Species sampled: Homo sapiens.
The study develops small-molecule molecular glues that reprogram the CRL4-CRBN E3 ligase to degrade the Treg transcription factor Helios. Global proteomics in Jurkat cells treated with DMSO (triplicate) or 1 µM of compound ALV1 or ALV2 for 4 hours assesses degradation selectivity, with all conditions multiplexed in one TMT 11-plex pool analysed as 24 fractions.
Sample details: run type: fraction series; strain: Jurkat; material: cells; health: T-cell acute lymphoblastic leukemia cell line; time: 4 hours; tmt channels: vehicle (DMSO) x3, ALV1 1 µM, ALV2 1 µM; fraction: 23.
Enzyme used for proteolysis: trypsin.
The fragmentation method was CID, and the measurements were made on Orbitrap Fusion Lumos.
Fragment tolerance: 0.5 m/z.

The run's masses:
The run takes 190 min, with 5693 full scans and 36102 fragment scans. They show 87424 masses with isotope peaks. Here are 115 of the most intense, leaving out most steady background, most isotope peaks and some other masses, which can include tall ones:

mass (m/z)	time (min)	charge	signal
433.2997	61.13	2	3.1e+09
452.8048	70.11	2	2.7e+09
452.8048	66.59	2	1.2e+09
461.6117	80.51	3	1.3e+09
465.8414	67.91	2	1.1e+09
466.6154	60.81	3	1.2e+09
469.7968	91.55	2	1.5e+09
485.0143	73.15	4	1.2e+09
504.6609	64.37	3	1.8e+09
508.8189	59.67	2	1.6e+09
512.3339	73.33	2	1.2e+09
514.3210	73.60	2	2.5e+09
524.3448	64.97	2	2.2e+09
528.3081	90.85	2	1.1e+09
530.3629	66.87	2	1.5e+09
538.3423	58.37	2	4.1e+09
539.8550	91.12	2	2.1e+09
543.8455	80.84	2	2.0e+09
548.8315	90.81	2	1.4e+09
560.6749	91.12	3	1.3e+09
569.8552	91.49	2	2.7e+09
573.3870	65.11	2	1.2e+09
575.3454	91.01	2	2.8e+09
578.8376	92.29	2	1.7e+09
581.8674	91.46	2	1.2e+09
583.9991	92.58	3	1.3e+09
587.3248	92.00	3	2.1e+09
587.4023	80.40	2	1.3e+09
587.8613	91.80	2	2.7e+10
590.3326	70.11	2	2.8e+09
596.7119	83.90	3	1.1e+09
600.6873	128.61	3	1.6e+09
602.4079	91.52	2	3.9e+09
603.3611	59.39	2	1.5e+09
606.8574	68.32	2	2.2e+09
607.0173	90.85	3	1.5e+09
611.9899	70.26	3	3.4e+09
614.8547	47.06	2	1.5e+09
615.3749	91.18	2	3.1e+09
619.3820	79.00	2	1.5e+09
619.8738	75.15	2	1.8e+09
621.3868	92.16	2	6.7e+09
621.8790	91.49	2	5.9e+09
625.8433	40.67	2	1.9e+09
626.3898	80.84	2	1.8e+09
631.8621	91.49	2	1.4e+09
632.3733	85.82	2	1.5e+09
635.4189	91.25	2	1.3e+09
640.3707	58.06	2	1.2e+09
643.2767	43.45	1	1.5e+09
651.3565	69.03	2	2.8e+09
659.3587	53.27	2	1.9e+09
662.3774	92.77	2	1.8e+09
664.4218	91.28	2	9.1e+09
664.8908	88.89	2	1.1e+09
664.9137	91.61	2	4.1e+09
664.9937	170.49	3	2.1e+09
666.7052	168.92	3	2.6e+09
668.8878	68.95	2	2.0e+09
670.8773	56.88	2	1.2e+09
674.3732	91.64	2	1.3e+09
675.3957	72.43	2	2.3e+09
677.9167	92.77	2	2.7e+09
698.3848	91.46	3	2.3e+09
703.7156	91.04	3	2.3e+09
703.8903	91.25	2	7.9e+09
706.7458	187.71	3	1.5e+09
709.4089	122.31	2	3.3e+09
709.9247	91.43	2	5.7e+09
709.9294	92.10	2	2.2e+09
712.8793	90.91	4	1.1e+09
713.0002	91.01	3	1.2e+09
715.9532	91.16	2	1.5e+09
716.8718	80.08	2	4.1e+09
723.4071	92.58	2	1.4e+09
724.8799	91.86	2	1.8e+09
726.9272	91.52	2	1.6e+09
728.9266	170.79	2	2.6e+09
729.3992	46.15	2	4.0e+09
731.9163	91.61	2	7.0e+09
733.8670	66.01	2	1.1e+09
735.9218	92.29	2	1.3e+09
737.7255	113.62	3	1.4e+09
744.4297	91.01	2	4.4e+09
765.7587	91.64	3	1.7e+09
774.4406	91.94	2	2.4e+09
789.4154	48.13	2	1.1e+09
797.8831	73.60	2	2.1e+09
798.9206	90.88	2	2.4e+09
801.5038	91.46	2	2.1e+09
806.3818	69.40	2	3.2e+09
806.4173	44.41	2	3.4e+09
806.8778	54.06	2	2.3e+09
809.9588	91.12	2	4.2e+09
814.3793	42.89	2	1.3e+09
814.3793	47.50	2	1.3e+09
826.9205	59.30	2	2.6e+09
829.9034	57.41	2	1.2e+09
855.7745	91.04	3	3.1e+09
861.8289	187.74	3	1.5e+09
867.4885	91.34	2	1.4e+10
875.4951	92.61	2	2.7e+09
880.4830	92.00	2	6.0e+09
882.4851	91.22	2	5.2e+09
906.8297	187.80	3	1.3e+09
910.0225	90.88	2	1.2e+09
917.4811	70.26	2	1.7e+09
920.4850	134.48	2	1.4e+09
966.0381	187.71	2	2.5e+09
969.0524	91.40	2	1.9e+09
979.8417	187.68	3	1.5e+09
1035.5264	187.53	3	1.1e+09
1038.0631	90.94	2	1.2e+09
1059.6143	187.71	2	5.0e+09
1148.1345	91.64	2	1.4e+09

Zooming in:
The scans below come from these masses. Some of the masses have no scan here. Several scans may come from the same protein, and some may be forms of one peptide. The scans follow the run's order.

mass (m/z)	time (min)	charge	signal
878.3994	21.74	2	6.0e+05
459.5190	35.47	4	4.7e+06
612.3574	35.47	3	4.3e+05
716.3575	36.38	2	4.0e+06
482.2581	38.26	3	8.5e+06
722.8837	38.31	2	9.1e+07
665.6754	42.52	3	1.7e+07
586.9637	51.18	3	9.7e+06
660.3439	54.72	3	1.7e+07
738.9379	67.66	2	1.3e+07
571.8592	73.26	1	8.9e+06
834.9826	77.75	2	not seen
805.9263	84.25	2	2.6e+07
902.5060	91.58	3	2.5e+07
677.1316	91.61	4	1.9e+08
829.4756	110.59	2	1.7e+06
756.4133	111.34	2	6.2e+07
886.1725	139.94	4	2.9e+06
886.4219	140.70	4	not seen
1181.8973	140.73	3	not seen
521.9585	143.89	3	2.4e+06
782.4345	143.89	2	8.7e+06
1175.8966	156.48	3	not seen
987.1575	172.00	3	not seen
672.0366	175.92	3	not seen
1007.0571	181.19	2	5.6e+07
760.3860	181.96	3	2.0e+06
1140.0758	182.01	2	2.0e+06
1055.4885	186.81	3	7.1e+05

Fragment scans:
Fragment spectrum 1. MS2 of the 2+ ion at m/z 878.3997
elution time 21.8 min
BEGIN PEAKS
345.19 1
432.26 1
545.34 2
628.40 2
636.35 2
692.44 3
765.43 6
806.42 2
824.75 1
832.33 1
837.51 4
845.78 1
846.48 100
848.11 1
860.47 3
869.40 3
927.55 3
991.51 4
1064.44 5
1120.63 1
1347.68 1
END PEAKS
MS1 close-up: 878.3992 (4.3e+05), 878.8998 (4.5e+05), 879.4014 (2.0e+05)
Best candidate: (tmt)-DSLM(ox)PSDEASESSR
Match probability: 0.90
Marked peaks: 432.26 b2; 545.34 b3; 636.35 y6; 692.44 b4; 765.43 y7; 869.40 prec-H2O 2+; 991.51 b7; 1064.44 y10; 1120.63 b8

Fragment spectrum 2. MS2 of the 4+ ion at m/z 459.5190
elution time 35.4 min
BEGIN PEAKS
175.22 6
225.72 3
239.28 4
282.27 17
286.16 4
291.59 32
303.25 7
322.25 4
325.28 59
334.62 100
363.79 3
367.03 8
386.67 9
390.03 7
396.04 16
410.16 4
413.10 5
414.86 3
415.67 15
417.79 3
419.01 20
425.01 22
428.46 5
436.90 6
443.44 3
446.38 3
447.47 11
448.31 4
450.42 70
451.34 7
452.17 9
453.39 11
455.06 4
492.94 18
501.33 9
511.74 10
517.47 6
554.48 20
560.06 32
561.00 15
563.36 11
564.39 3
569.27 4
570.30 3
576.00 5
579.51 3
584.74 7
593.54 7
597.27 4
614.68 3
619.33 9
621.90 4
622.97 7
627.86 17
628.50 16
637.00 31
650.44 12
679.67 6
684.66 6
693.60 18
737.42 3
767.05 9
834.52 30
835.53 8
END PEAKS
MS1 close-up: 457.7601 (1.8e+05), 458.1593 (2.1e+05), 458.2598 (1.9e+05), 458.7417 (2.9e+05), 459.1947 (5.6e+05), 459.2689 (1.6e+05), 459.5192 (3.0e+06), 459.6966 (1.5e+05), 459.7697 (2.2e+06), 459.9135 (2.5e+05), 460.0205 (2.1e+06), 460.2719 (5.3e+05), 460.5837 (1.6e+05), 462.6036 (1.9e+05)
Best candidate: (tmt)-RK(tmt)EEPSSIFQR
Match probability: 0.99
Marked peaks: 175.22 y1; 225.72 y3 2+; 282.27 y4 2+; 303.25 y2; 396.04 b6 3+; 417.79 y7 2+; 425.01 b7 3+; 450.42 y3; 451.34 y3 13C; 501.33 b4 2+; 511.74 b9 3+; 554.48 b10 3+; 563.36 y4; 564.39 y4 13C; 593.54 b6 2+; 637.00 b7 2+; 650.44 y5; 693.60 b8 2+; 737.42 y6; 767.05 b9 2+; 834.52 y7; 835.53 y7 13C

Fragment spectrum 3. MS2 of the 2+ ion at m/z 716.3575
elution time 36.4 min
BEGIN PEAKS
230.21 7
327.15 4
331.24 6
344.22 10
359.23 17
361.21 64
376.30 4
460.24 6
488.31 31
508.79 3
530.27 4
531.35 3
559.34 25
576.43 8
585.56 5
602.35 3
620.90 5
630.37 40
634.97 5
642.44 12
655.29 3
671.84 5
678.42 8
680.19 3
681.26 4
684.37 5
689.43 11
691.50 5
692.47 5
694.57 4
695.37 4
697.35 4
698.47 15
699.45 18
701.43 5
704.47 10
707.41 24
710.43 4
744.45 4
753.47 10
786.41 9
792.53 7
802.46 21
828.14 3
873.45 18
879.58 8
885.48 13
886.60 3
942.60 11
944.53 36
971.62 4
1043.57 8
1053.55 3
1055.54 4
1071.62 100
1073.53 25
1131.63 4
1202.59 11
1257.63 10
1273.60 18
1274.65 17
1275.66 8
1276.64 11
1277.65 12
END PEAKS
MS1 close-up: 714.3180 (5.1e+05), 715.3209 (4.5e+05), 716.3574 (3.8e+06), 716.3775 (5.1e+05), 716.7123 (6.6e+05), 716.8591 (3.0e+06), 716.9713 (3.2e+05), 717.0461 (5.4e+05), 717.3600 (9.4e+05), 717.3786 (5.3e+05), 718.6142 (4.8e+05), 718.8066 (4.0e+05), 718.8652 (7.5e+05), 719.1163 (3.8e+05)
Best candidate: (tmt)-EEAASPAGEWR
Match probability: 0.99
Marked peaks: 331.24 a1; 344.22 y2-NH3; 359.23 b1; 361.21 y2; 460.24 a2; 488.31 b2; 530.27 y4-NH3; 559.34 b3; 602.35 a4; 630.37 b4; 689.43 a5; 697.35 y6-H2O; 699.45 b5-H2O; 707.41 prec-H2O 2+; 802.46 y7; 873.45 y8; 885.48 b7; 886.60 b7 13C; 942.60 b8; 944.53 y9; 1043.57 a9; 1053.55 b9-H2O; 1055.54 y10-H2O; 1071.62 b9; 1073.53 y10; 1257.63 b10

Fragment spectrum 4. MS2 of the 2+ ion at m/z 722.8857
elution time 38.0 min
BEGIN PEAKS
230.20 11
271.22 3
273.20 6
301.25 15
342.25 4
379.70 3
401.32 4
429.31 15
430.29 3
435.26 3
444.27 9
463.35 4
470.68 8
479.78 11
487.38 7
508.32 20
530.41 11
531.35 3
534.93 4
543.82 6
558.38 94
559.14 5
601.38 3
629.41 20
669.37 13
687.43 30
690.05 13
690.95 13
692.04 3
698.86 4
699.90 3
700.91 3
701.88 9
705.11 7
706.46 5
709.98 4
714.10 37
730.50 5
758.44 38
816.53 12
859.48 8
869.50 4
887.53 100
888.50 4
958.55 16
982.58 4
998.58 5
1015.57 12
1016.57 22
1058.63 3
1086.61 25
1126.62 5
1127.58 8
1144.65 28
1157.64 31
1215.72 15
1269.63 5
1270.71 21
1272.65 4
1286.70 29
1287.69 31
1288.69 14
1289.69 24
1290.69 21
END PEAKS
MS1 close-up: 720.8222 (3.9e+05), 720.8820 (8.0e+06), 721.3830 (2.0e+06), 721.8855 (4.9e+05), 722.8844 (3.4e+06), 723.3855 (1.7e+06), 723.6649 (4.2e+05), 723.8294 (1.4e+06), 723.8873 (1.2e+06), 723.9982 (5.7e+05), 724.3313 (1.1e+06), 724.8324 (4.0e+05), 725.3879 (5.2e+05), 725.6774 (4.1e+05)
Best candidate: (tmt)-AQEAEEAGAALR
Match probability: 0.99
Marked peaks: 271.22 y2-NH3; 273.20 a1; 301.25 b1; 342.25 y3-NH3; 401.32 a2; 429.31 b2; 444.27 y9 2+; 487.38 y5; 530.41 a3; 558.38 y6 or b3; 601.38 a4; 629.41 b4; 669.37 y7-H2O; 687.43 y7; 714.10 prec-H2O 2+; 730.50 a5; 758.44 b5; 816.53 y8; 859.48 a6; 887.53 y9; 888.50 y9 13C; 958.55 b7; 1015.57 b8; 1016.57 y10; 1058.63 a9; 1086.61 b9; 1126.62 y11-H2O; 1127.58 y11-NH3; 1144.65 y11; 1157.64 b10; 1270.71 b11

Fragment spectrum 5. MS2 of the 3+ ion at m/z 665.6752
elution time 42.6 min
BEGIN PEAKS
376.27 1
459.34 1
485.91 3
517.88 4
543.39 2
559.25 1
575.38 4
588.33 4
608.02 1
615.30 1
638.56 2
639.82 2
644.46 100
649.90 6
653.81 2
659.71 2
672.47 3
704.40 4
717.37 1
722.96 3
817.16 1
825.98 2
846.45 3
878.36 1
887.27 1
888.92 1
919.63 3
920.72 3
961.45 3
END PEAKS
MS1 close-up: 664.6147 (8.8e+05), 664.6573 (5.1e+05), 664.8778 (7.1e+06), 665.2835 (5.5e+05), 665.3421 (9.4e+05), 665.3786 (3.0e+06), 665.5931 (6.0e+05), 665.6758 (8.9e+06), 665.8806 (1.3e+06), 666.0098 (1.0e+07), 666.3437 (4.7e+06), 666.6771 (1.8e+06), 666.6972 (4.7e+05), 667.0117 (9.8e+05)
Best candidate: (tmt)-DQDEEDRELIM(ox)K(tmt)
Match probability: 0.99
Marked peaks: 517.88 y6 2+; 575.38 y7 2+; 588.33 b3; 704.40 y9 2+; 846.45 b5; 961.45 b6

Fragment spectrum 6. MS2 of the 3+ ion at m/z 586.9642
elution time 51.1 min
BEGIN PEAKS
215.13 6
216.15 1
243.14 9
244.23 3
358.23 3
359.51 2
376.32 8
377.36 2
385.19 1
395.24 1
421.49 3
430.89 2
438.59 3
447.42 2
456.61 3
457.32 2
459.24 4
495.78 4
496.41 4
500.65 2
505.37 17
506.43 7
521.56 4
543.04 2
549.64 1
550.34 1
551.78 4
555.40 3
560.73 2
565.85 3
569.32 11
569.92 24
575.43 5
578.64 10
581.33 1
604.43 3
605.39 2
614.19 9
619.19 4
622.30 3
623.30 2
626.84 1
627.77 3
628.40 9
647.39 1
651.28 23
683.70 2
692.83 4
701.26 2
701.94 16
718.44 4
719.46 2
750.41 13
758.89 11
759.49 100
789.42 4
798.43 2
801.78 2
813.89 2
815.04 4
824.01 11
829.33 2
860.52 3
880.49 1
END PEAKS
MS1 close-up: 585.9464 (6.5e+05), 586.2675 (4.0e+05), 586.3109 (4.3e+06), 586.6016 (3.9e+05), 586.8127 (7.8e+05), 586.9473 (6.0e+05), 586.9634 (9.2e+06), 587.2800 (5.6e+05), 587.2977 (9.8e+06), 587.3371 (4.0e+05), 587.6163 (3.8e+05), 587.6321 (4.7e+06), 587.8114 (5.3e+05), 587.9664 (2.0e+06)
Best candidate: LEDTYFDRDVEK(tmt)
Match probability: 0.99
Marked peaks: 215.13 a2; 243.14 b2; 358.23 b3; 376.32 y1; 377.36 y1 13C; 459.24 b4; 495.78 y6 2+; 505.37 y2; 506.43 y2 13C; 569.32 y7 2+ or b9-H2O 2+; 578.64 b9 2+; 604.43 y3; 622.30 b5; 627.77 b10 2+; 651.28 y8 2+; 758.89 y10 2+

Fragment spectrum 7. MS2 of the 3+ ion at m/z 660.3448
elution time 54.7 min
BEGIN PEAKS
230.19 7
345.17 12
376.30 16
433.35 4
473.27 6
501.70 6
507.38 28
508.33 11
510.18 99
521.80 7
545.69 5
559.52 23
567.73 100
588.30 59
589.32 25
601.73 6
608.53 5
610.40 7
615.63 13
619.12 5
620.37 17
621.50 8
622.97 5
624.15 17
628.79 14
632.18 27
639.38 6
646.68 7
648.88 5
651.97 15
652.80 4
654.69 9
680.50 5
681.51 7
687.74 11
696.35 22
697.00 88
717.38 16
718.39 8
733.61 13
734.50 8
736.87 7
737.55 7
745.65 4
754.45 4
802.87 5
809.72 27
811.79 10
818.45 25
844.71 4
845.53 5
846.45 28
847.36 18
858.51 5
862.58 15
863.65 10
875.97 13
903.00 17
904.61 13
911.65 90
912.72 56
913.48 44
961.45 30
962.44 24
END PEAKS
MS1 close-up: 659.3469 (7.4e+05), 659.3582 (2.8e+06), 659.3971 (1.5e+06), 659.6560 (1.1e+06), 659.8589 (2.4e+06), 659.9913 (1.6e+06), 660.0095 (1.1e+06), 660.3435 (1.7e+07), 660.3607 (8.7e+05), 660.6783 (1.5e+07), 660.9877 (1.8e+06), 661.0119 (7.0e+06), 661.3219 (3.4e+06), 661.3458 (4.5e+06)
Against scan 5, this peptide measures about 15.99 Da lighter. Recurring here: that scan's b3, b5 and b6. Shifted by that mass, divided by the ion's charge: that scan's y6 2+ to 510.18, y7 2+ to 567.73, y9 2+ to 696.35.
Best candidate: (tmt)-DQDEEDRELIMK(tmt)
Match probability: 0.99
Marked peaks: 345.17 b1; 376.30 y1; 473.27 b2; 507.38 y2; 508.33 y2 13C; 510.18 y6 2+; 559.52 b7 2+; 567.73 y7 2+; 588.30 b3; 589.32 b3 13C; 620.37 y3; 621.50 y3 13C; 622.97 y8-H2O 2+; 624.15 b8 2+; 632.18 y8 2+; 654.69 prec-H2O 3+; 680.50 b9 2+; 696.35 y9 2+; 717.38 b4; 718.39 b4 13C; 733.61 y4; 734.50 y4 13C; 736.87 b10 2+; 845.53 y5-NH3; 846.45 b5; 847.36 b5 13C; 862.58 y5; 863.65 y5 13C; 961.45 b6

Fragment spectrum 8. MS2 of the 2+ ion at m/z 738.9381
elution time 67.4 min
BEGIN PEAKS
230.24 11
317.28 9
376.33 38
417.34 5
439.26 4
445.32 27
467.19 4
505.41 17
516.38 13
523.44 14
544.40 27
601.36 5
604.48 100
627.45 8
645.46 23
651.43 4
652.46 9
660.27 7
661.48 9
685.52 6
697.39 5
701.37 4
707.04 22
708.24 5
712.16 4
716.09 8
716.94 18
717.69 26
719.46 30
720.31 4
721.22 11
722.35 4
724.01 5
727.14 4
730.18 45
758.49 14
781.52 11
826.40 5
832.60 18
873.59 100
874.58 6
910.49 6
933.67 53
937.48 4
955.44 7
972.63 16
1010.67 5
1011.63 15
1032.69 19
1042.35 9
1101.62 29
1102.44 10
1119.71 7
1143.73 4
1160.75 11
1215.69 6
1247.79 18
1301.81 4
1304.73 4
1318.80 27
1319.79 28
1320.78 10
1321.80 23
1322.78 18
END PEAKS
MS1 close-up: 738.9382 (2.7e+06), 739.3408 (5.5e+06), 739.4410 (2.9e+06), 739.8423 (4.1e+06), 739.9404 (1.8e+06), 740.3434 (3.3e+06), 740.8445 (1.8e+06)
Best candidate: (tmt)-SQVTLDVEK(tmt)
Match probability: 0.99
Marked peaks: 317.28 b1; 376.33 y1; 417.34 a2; 445.32 b2; 505.41 y2; 516.38 a3; 544.40 b3; 604.48 y3; 627.45 b4-H2O; 645.46 b4; 719.46 y4; 720.31 y4 13C; 730.18 prec-H2O 2+; 758.49 b5; 832.60 y5; 873.59 b6; 874.58 b6 13C; 933.67 y6; 972.63 b7; 1032.69 y7; 1101.62 b8; 1102.44 b8 13C; 1143.73 y8-NH3; 1160.75 y8

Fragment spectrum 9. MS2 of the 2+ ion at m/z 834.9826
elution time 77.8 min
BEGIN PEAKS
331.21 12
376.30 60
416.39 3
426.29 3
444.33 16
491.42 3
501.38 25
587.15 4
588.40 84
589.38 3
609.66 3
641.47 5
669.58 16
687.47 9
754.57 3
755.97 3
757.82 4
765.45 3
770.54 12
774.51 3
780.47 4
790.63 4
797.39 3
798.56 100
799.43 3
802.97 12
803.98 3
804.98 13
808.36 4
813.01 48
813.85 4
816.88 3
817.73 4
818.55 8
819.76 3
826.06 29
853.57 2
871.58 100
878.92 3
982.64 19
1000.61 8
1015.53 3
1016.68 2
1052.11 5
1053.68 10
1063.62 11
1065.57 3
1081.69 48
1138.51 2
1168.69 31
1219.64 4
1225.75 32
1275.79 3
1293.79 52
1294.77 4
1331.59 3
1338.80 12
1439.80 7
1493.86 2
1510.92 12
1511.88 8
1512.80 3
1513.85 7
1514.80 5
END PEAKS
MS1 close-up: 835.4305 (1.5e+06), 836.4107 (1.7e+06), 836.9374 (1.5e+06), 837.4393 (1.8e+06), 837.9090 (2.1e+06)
Best candidate: (tmt)-TLGPAEPSVPDK(tmt)
Match probability: 0.99
Marked peaks: 331.21 b1; 376.30 y1; 416.39 a2; 426.29 b2-H2O; 444.33 b2; 491.42 y2; 501.38 b3; 588.40 y3; 589.38 y3 13C; 641.47 a5; 669.58 b5; 687.47 y4; 770.54 a6; 774.51 y5; 780.47 b6-H2O; 798.56 b6; 799.43 b6 13C; 826.06 prec-H2O 2+; 853.57 y6-H2O; 871.58 y6; 982.64 b8; 1000.61 y7; 1053.68 y8-H2O or a9; 1063.62 b9-H2O; 1081.69 b9; 1168.69 y9; 1225.75 y10; 1275.79 b11-H2O; 1293.79 b11; 1294.77 b11 13C; 1338.80 y11

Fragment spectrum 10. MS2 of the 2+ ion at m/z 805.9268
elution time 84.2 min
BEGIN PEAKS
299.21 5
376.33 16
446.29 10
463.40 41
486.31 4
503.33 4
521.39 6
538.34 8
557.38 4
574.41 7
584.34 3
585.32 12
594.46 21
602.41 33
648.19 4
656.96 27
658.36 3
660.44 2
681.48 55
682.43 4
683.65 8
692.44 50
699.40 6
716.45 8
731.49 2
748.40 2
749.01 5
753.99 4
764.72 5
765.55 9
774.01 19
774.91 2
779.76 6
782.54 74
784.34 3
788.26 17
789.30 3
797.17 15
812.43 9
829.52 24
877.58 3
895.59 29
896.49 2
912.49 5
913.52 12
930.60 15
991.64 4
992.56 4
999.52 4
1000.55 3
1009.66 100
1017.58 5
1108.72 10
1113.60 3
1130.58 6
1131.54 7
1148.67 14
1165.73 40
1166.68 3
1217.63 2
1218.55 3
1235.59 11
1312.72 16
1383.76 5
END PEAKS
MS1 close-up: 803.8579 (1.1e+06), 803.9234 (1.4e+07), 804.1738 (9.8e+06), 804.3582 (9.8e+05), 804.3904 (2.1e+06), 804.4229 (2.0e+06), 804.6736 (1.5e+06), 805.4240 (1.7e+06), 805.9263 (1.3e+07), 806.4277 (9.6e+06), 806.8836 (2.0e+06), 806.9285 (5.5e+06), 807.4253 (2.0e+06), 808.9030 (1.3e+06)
Best candidate: NLAM(ox)GVNLTSMSK(tmt)
Match probability: 0.99
Marked peaks: 299.21 b3; 376.33 y1; 446.29 b4; 463.40 y2; 486.31 b5-NH3; 503.33 b5; 584.34 b6-H2O; 585.32 b6-NH3; 594.46 y3; 602.41 b6; 656.96 y10 2+; 681.48 y4; 682.43 y4 13C; 683.65 y11-H2O 2+; 692.44 y11 2+; 699.40 b7-NH3; 716.45 b7; 749.01 y12 2+; 765.55 y5-NH3; 782.54 y5; 797.17 prec-H2O 2+; 812.43 b8-NH3; 829.52 b8; 877.58 y6-H2O; 895.59 y6; 896.49 y6 13C; 912.49 b9-H2O; 913.52 b9-NH3; 930.60 b9; 991.64 y7-H2O; 999.52 b10-H2O; 1009.66 y7; 1017.58 b10; 1108.72 y8; 1130.58 b11-H2O; 1131.54 b11-NH3; 1148.67 b11; 1165.73 y9; 1166.68 y9 13C; 1217.63 b12-H2O; 1218.55 b12-NH3; 1235.59 b12; 1312.72 y10; 1383.76 y11

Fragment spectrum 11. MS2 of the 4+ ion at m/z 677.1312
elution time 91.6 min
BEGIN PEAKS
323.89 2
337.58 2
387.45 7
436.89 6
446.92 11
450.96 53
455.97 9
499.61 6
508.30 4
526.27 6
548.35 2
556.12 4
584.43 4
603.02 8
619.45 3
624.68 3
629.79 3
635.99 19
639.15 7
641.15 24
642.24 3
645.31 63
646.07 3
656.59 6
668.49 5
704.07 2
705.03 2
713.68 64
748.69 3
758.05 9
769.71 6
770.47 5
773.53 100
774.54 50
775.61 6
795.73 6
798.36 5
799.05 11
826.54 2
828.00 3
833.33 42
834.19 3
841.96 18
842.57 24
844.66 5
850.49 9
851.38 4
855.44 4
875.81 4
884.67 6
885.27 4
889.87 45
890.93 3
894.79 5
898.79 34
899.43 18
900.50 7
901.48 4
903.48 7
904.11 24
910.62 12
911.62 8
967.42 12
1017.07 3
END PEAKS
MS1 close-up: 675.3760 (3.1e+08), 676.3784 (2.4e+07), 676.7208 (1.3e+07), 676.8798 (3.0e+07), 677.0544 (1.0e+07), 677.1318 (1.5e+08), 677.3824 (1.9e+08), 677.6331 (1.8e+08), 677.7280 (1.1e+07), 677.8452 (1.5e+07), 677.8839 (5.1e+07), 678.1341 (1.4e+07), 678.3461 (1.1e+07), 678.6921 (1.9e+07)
Best candidate: (tmt)-SK(tmt)PEPPSEDLGSLHPGALLFR
Match probability: 0.99
Marked peaks: 450.96 b4 2+; 455.97 y8 2+; 548.35 y4; 584.43 y11 2+; 619.45 y5; 641.15 y12 2+; 645.31 b14 3+; 713.68 b9 2+; 758.05 b18 3+; 773.53 y7; 774.54 y7 13C; 841.96 b12 2+; 898.79 b13 2+; 903.48 y17 2+; 910.62 y8; 911.62 y8 13C; 967.42 b14 2+

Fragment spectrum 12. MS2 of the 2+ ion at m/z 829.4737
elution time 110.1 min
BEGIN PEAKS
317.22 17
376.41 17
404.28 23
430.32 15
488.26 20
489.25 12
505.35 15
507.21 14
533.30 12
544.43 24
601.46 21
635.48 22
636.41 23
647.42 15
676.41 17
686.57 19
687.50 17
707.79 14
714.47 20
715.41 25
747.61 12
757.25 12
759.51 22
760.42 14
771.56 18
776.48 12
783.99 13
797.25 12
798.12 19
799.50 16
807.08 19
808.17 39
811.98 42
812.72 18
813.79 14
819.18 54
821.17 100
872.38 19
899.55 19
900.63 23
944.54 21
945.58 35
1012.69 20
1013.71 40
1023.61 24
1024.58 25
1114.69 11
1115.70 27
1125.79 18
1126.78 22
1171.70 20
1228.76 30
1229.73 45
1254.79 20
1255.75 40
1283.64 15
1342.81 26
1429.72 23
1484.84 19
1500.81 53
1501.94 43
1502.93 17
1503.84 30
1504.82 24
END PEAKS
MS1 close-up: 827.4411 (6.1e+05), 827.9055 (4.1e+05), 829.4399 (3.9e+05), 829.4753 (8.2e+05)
Best candidate: (tmt)-SINGLGQILETQR
Match probability: 0.99
Marked peaks: 317.22 b1; 404.28 y3; 430.32 b2; 533.30 y4; 544.43 b3; 601.46 b4; 686.57 a5; 714.47 b5; 759.51 y6; 771.56 b6; 899.55 b7; 944.54 y8; 1012.69 b8; 1114.69 y10; 1125.79 b9; 1228.76 y11; 1254.79 b10

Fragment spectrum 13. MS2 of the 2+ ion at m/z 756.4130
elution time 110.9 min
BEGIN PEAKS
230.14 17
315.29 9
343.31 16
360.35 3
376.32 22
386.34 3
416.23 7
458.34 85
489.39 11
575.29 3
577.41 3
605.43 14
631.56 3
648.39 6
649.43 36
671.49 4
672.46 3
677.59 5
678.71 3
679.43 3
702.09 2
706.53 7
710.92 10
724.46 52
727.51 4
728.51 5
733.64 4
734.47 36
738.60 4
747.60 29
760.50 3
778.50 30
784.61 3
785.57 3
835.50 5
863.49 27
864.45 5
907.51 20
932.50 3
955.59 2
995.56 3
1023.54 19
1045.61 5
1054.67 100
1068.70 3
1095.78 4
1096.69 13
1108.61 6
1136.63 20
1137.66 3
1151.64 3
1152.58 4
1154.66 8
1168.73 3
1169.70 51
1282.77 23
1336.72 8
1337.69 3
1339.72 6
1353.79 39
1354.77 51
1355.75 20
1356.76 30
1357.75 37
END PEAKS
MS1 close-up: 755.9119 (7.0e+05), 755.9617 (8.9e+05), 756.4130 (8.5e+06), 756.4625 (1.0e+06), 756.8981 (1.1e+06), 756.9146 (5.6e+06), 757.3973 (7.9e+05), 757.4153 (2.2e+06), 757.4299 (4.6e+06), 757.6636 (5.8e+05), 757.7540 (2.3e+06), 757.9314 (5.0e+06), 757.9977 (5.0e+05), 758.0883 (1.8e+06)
Best candidate: (tmt)-LDFEEC(cam)LK(tmt)
Match probability: 0.99
Marked peaks: 315.29 a1; 343.31 b1; 376.32 y1; 458.34 b2; 489.39 y2; 577.41 a3; 605.43 b3; 649.43 y3; 706.53 a4; 734.47 b4; 747.60 prec-H2O 2+; 760.50 y4-H2O; 778.50 y4; 835.50 a5; 863.49 b5; 864.45 b5 13C; 907.51 y5; 995.56 a6; 1023.54 b6; 1054.67 y6; 1108.61 a7; 1136.63 b7; 1137.66 b7 13C; 1151.64 y7-H2O; 1152.58 y7-NH3; 1169.70 y7

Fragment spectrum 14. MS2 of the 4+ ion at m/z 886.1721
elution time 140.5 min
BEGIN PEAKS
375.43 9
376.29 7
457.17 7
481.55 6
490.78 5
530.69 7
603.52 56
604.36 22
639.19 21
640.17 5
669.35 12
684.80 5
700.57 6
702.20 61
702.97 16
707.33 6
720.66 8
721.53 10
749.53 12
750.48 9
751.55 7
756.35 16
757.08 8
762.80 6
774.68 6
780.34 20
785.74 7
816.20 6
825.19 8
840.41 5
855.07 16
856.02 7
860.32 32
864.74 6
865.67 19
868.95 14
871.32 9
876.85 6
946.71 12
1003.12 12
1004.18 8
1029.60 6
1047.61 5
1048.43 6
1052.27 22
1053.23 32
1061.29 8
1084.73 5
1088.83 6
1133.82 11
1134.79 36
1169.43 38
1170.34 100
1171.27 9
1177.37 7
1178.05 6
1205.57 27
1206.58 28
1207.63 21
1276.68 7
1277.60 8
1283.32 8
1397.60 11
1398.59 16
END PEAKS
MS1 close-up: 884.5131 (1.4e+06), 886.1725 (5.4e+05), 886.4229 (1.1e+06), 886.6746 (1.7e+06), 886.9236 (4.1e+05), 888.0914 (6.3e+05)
Best candidate: (tmt)-AHFIMDDPAGNSYLQNVYAPEDDPEM(ox)K(tmt)
Match probability: 0.90
Marked peaks: 375.43 y4 2+; 603.52 y8 2+; 639.19 y9 2+; 749.53 y4; 825.19 b13 2+; 1052.27 b17 2+; 1133.82 b18 2+; 1169.43 b19 2+; 1205.57 y8; 1276.68 y9; 1397.60 b23 2+; 1398.59 b11

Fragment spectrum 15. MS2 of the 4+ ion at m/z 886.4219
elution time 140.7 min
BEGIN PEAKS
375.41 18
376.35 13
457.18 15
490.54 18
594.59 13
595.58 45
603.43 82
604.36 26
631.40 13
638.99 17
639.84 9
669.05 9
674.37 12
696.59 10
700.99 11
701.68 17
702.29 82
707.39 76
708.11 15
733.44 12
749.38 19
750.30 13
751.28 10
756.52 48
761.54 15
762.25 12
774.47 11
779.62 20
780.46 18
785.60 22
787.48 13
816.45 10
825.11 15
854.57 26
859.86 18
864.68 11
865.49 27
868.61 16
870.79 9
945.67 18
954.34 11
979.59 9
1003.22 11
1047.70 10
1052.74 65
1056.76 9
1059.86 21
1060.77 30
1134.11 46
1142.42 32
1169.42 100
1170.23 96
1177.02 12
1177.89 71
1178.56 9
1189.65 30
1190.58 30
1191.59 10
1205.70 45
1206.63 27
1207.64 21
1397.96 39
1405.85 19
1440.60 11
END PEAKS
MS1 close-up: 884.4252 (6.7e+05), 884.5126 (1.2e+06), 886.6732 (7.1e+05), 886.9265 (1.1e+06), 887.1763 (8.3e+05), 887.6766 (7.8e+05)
Best candidate: (tmt)-AHFIMDDPAGNSYLQN(deam)VYAPEDDPEM(ox)K(tmt)
Match probability: 0.30
Other contenders: (tmt)-AHFIMDDPAGN(deam)SYLQNVYAPEDDPEM(ox)K(tmt) (0.30); (tmt)-AHFIMDDPAGNSYLQ(deam)NVYAPEDDPEM(ox)K(tmt) (0.15); (tmt)-AHFIMDDPAGNSYLQNVYAPEDDPEM(ox)K(tmt) via the M+1 peak (0.10); none of these (0.15)
Marked peaks (first sequence): 375.41 y4 2+; 603.43 y8 2+; 638.99 y9 2+; 749.38 y4; 825.11 b13 2+; 864.68 y5; 945.67 b15 2+; 979.59 y6; 1003.22 b16 2+; 1052.74 b17 2+; 1134.11 b18 2+; 1169.42 b19 2+; 1205.70 y8; 1206.63 y8 13C; 1397.96 b23 2+

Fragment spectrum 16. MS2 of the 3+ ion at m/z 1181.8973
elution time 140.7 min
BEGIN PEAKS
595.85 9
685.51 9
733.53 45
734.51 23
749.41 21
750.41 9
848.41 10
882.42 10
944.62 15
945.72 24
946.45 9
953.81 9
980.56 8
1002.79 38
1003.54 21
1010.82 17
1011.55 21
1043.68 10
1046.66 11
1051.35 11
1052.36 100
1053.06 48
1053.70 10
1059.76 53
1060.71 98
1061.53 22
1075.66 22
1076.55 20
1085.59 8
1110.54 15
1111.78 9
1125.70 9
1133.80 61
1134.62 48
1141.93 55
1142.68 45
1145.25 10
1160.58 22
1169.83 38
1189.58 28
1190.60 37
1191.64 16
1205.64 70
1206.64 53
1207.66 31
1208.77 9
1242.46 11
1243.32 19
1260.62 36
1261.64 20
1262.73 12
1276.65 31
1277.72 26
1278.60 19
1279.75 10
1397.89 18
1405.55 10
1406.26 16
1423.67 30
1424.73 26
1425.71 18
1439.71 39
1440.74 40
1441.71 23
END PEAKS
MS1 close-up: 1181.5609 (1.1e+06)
Best candidate: (tmt)-AHFIM(ox)DDPAGNSYLQNVYAPEDDPEMK(tmt) via the M+2 peak
Match probability: 0.45
Other contenders: (tmt)-AHFIMDDPAGNSYLQNVYAPEDDPEM(ox)K(tmt) via the M+2 peak (0.30); (tmt)-AHFIMDDPAGN(deam)SYLQNVYAPEDDPEM(ox)K(tmt) via the M+1 peak (0.05); none of these (0.20)
Marked peaks (first sequence): 733.53 y4; 734.51 y4 13C; 848.41 y5; 944.62 b15-H2O 2+; 946.45 y6-NH3; 953.81 b15 2+; 1010.82 b16 2+; 1141.93 b18 2+; 1189.58 y8; 1260.62 y9; 1261.64 y9 13C; 1405.55 b23 2+ or y10-H2O; 1423.67 y10; 1424.73 y10 13C

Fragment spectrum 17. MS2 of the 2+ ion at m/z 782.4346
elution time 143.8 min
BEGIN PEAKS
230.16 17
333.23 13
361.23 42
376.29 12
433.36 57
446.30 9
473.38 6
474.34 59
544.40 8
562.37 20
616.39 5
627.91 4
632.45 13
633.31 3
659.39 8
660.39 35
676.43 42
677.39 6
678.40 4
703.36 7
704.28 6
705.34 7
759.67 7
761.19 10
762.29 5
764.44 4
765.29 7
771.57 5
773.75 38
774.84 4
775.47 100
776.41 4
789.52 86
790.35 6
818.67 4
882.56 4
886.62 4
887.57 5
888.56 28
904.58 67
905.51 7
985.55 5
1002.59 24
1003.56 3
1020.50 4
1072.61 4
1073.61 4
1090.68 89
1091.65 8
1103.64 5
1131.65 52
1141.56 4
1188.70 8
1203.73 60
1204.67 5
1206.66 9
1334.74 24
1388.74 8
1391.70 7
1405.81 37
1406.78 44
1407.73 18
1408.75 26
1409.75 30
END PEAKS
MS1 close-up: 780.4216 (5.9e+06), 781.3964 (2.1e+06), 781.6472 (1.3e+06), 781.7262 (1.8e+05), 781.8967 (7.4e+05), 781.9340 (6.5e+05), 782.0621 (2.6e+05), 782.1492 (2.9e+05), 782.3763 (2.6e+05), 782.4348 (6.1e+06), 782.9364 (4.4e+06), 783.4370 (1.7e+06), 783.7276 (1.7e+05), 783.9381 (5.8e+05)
Best candidate: (tmt)-MLWDLNEGK(tmt)
Match probability: 0.99
Marked peaks: 333.23 a1; 361.23 b1; 376.29 y1; 433.36 y2; 446.30 a2; 474.34 b2; 544.40 y3-H2O; 562.37 y3; 632.45 a3; 659.39 y4-NH3; 660.39 b3; 676.43 y4; 677.39 y4 13C; 771.57 y5-H2O; 773.75 prec-H2O 2+; 775.47 b4; 776.41 b4 13C; 789.52 y5; 790.35 y5 13C; 886.62 y6-H2O; 887.57 y6-NH3; 888.56 b5; 904.58 y6; 905.51 y6 13C; 985.55 b6-NH3; 1002.59 b6; 1003.56 b6 13C; 1072.61 y7-H2O; 1073.61 y7-NH3; 1090.68 y7; 1091.65 y7 13C; 1103.64 a7; 1131.65 b7; 1188.70 b8; 1203.73 y8; 1204.67 y8 13C

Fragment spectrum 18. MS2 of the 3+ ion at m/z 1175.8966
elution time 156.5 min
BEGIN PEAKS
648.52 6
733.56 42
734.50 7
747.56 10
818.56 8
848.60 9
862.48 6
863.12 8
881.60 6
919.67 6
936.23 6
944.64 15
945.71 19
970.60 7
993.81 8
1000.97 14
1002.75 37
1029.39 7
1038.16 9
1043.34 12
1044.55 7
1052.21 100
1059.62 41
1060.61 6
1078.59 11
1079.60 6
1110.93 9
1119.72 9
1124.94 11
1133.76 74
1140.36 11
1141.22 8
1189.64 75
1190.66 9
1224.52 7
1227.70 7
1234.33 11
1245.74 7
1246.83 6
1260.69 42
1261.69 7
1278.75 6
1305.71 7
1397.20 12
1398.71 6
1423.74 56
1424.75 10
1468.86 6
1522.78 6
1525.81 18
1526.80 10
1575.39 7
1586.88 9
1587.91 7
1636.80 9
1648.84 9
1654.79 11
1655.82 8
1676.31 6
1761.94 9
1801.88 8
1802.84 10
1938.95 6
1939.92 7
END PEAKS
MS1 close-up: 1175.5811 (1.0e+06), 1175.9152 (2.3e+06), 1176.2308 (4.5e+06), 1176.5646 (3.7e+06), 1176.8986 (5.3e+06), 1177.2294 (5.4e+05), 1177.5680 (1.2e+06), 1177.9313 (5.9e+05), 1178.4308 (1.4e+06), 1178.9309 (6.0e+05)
Relative to scan 14, the neutral mass is about 15.99 Da lighter. The peaks in common include scan 14's b11, b17 2+, b18 2+ and b23 2+. Moved by the same mass: that scan's y4 to 733.56, y8 to 1189.64, y9 to 1260.69.
Best candidate: (tmt)-AHFIMDDPAGNSYLQNVYAPEDDPEMK(tmt)
Match probability: 0.99
Marked peaks: 733.56 y4; 734.50 y4 13C; 848.60 y5; 881.60 b14 2+; 944.64 b6; 945.71 b15 2+; 1002.75 b16 2+; 1043.34 b17-H2O 2+; 1052.21 b17 2+; 1059.62 b7; 1060.61 b7 13C; 1124.94 b18-H2O 2+ or b18-NH3 2+; 1133.76 b18 2+; 1189.64 y8; 1190.66 y8 13C; 1227.70 b9; 1234.33 y20 2+; 1260.69 y9; 1261.69 y9 13C; 1397.20 b23 2+; 1398.71 b11; 1423.74 y10; 1424.75 y10 13C; 1522.78 y11; 1636.80 y12; 1648.84 b13; 1761.94 b14

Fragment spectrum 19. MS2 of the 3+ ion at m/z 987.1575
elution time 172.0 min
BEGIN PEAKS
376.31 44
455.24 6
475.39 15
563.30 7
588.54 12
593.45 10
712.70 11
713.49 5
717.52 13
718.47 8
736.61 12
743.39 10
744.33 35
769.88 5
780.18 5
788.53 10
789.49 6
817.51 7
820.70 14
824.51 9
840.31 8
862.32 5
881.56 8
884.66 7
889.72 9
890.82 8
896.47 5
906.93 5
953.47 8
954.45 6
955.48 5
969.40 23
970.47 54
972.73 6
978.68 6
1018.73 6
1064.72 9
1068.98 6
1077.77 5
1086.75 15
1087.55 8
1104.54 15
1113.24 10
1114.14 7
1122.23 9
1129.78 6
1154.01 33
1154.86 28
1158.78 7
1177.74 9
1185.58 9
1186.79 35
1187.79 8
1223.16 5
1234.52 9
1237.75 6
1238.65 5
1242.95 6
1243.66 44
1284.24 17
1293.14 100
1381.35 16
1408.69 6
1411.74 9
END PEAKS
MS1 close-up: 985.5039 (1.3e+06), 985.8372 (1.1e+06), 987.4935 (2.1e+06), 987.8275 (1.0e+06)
Best candidate: (tmt)-SLSSGYASFDYEDAGYQTAELVK(tmt)
Match probability: 0.90
Marked peaks: 376.31 y1; 475.39 y2; 588.54 y3; 712.70 y11 2+; 717.52 y4; 718.47 y4 13C; 788.53 y5; 789.49 y5 13C; 817.51 b13-H2O 2+; 824.51 b6; 881.56 b15-H2O 2+; 889.72 y6; 1086.75 b18 2+; 1113.24 b19-H2O 2+; 1122.23 b19 2+; 1177.74 b20-H2O 2+; 1186.79 b20 2+; 1237.75 y9; 1238.65 y9 13C

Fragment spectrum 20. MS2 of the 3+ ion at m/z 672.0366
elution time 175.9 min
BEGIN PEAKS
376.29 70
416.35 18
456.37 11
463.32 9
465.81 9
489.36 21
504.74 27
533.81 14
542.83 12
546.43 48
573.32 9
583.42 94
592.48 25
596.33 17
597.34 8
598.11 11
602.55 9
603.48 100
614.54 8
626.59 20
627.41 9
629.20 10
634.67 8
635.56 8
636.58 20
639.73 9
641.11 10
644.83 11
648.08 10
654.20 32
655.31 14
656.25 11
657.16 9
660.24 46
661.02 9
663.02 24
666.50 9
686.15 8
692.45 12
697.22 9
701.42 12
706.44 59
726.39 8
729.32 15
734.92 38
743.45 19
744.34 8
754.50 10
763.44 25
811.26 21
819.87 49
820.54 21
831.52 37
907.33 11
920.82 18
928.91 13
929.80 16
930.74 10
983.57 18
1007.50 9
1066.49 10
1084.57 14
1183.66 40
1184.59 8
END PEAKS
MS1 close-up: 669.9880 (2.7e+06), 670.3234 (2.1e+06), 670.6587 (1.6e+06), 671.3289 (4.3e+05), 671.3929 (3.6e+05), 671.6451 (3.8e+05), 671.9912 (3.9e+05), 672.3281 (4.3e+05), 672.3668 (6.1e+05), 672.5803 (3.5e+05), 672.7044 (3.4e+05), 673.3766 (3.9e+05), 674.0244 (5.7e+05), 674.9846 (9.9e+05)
Best candidate: (tmt)-VNFDDYTVN(deam)LGGLK(tmt)
Match probability: 0.95
Marked peaks: 376.29 y1; 416.35 y6 2+; 465.81 y7 2+; 489.36 y2; 533.81 b7-H2O 2+; 542.83 b7 2+; 546.43 y3; 583.42 b8-H2O 2+; 592.48 b8 2+; 598.11 y9 2+; 603.48 y4; 706.44 b10 2+; 734.92 b11 2+; 763.44 b12 2+; 819.87 b13 2+; 831.52 y6; 983.57 b6; 1084.57 b7; 1183.66 b8; 1184.59 b8 13C

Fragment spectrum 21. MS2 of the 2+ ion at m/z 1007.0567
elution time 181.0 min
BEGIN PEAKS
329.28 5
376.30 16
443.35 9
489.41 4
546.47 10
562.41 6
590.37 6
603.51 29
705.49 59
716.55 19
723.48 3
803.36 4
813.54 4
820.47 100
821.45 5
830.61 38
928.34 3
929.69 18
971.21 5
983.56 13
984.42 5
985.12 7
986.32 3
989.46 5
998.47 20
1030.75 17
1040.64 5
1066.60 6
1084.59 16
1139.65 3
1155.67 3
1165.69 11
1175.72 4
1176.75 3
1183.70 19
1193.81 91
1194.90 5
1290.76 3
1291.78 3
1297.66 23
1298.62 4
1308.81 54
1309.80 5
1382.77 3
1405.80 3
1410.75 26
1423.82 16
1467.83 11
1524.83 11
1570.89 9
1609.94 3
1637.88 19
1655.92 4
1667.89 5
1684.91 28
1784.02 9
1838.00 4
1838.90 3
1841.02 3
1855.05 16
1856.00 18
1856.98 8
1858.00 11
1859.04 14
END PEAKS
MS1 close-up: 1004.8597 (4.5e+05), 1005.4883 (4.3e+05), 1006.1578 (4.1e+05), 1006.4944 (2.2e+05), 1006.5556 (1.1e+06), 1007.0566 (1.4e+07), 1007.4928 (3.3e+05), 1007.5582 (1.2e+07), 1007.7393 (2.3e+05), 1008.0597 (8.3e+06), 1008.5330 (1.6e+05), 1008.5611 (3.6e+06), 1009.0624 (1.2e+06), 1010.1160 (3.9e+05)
Relative to scan 20, this peptide measures about 0.99 Da lighter. Shared peaks include scan 20's b6, b7, b8, y1, y2, y3 and y4.
Best candidate: (tmt)-VNFDDYTVNLGGLK(tmt)
Match probability: 0.99
Marked peaks: 329.28 b1; 376.30 y1; 443.35 b2; 489.41 y2; 546.47 y3; 562.41 a3; 590.37 b3; 603.51 y4; 705.49 b4; 716.55 y5; 803.36 b5-NH3; 813.54 y6-NH3; 820.47 b5; 821.45 b5 13C; 830.61 y6; 929.69 y7; 983.56 b6; 984.42 b6 13C; 1030.75 y8; 1066.60 b7-H2O; 1084.59 b7; 1155.67 a8; 1165.69 b8-H2O; 1175.72 y9-H2O; 1183.70 b8; 1193.81 y9; 1194.90 y9 13C; 1290.76 y10-H2O; 1297.66 b9; 1298.62 b9 13C; 1308.81 y10; 1309.80 y10 13C; 1382.77 a10; 1405.80 y11-H2O; 1410.75 b10; 1423.82 y11; 1467.83 b11; 1524.83 b12; 1570.89 y12; 1609.94 a13; 1637.88 b13; 1667.89 y13-NH3; 1684.91 y13

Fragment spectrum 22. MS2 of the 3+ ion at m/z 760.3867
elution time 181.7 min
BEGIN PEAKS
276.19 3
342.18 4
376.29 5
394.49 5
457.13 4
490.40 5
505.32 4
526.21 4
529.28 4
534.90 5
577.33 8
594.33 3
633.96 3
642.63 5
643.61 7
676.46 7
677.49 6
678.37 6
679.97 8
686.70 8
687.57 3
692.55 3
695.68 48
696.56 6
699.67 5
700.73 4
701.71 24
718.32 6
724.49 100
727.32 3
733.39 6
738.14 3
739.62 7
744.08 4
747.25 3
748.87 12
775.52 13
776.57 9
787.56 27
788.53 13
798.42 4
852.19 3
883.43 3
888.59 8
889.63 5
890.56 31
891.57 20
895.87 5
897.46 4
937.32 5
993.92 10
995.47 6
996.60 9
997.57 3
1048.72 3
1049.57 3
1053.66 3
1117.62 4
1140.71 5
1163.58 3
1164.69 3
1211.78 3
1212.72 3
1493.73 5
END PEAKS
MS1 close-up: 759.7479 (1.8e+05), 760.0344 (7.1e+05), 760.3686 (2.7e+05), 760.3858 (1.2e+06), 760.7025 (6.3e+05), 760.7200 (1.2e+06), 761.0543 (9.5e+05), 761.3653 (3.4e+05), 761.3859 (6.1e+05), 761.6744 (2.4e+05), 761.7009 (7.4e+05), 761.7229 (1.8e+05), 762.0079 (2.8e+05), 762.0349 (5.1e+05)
Best candidate: (tmt)-DLAFVDPEDC(cam)TPLSTITR
Match probability: 0.99
Marked peaks: 276.19 y2; 490.40 y4; 529.28 b3; 577.33 y5; 676.46 b4; 695.68 y12 2+; 775.52 b5; 787.56 y7; 788.53 y7 13C; 888.59 y8; 889.63 y8 13C; 890.56 b6; 891.57 b6 13C; 993.92 b16-H2O 2+ or b16-NH3 2+; 1048.72 y9; 1163.58 y10

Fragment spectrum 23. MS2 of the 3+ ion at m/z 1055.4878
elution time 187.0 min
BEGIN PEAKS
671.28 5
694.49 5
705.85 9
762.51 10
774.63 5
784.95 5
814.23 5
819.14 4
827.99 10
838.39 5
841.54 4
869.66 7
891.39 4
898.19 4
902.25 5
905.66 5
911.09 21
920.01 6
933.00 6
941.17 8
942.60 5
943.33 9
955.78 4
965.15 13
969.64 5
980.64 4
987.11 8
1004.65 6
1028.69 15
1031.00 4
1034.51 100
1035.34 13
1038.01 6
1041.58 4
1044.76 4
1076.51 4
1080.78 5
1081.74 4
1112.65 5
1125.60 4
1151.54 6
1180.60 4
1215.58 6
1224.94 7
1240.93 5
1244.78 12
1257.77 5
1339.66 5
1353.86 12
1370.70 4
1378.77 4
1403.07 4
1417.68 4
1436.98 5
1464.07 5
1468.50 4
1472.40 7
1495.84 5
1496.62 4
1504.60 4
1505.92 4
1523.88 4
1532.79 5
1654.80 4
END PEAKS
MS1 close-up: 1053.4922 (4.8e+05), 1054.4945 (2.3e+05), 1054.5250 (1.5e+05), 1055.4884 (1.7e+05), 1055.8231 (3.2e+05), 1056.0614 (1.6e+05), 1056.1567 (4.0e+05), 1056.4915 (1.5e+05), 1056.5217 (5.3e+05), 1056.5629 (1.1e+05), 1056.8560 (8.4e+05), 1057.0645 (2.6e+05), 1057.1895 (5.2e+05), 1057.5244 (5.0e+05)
Best candidate: (tmt)-MGFC(cam)TDREDINSLC(cam)MTVVQNLM(ox)ER
Match probability: 0.70
Other contenders: (tmt)-MGFC(cam)TDREDINSLC(cam)M(ox)TVVQNLMER (0.05); none of these (0.25)
These differ only in where the modification sits.
Marked peaks (first sequence): 905.66 y7; 965.15 b14 2+; 1004.65 y8; 1034.51 y17 2+; 1112.65 y18 2+; 1378.77 y11-H2O; 1495.84 b23 2+

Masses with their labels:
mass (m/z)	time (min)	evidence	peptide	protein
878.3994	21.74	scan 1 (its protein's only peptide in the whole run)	(tmt)-DSLM(ox)PSDEASESSR	CACNB3 (rests on one peptide)
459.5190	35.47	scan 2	(tmt)-RK(tmt)EEPSSIFQR	MED6
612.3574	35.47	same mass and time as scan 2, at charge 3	(tmt)-RK(tmt)EEPSSIFQR	MED6
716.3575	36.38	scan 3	(tmt)-EEAASPAGEWR	CNNM3
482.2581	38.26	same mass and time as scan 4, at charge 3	(tmt)-AQEAEEAGAALR	ACAP1
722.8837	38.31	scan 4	(tmt)-AQEAEEAGAALR	ACAP1
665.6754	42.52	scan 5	(tmt)-DQDEEDRELIM(ox)K(tmt)	NEMF
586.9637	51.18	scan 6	LEDTYFDRDVEK(tmt)	HMGCS1
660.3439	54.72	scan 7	(tmt)-DQDEEDRELIMK(tmt)	NEMF
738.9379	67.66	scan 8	(tmt)-SQVTLDVEK(tmt)	GCC1
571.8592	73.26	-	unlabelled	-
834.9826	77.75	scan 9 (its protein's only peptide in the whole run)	(tmt)-TLGPAEPSVPDK(tmt)	UBOX5 (rests on one peptide)
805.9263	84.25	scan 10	NLAM(ox)GVNLTSMSK(tmt)	PCNA
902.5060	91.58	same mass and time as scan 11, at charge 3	(tmt)-SK(tmt)PEPPSEDLGSLHPGALLFR	ACAP1
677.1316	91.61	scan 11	(tmt)-SK(tmt)PEPPSEDLGSLHPGALLFR	ACAP1
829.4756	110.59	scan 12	(tmt)-SINGLGQILETQR	ZNG1E (or a close relative)
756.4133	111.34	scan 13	(tmt)-LDFEEC(cam)LK(tmt)	ACAP1
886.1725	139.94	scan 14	(tmt)-AHFIMDDPAGNSYLQNVYAPEDDPEM(ox)K(tmt)	ZPR1
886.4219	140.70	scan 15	(tmt)-AHFIMDDPAGNSYLQN(deam)VYAPEDDPEM(ox)K(tmt) (modification uncertain)	ZPR1
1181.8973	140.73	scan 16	(tmt)-AHFIM(ox)DDPAGNSYLQNVYAPEDDPEMK(tmt) via the M+2 peak (only a guess)	ZPR1, if the peptide is right
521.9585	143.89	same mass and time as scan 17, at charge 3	(tmt)-MLWDLNEGK(tmt)	RACK1
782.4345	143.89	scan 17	(tmt)-MLWDLNEGK(tmt)	RACK1
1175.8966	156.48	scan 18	(tmt)-AHFIMDDPAGNSYLQNVYAPEDDPEMK(tmt)	ZPR1
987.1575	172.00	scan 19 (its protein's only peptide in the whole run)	(tmt)-SLSSGYASFDYEDAGYQTAELVK(tmt)	GUF1 (rests on one peptide)
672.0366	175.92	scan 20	(tmt)-VNFDDYTVN(deam)LGGLK(tmt)	GFPT1
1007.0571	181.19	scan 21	(tmt)-VNFDDYTVNLGGLK(tmt)	GFPT1
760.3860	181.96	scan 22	(tmt)-DLAFVDPEDC(cam)TPLSTITR	CNNM3
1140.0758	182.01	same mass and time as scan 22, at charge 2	(tmt)-DLAFVDPEDC(cam)TPLSTITR	CNNM3
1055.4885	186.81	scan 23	(tmt)-MGFC(cam)TDREDINSLC(cam)MTVVQNLM(ox)ER (uncertain)	HMGCS1, if the peptide is right

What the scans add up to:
- Scans 3 and 22: 2 peptides of Metal transporter CNNM3 (CNNM3, Q8NE01). These scans cover residues 88-98 and 367-384 of its 707 residues.
- Scans 4, 11 and 13: 3 peptides of Arf-GAP with coiled-coil, ANK repeat and PH domain-containing protein 1 (ACAP1, Q15027). These scans cover residues 5-12, 149-160 and 557-577 of its 740 residues.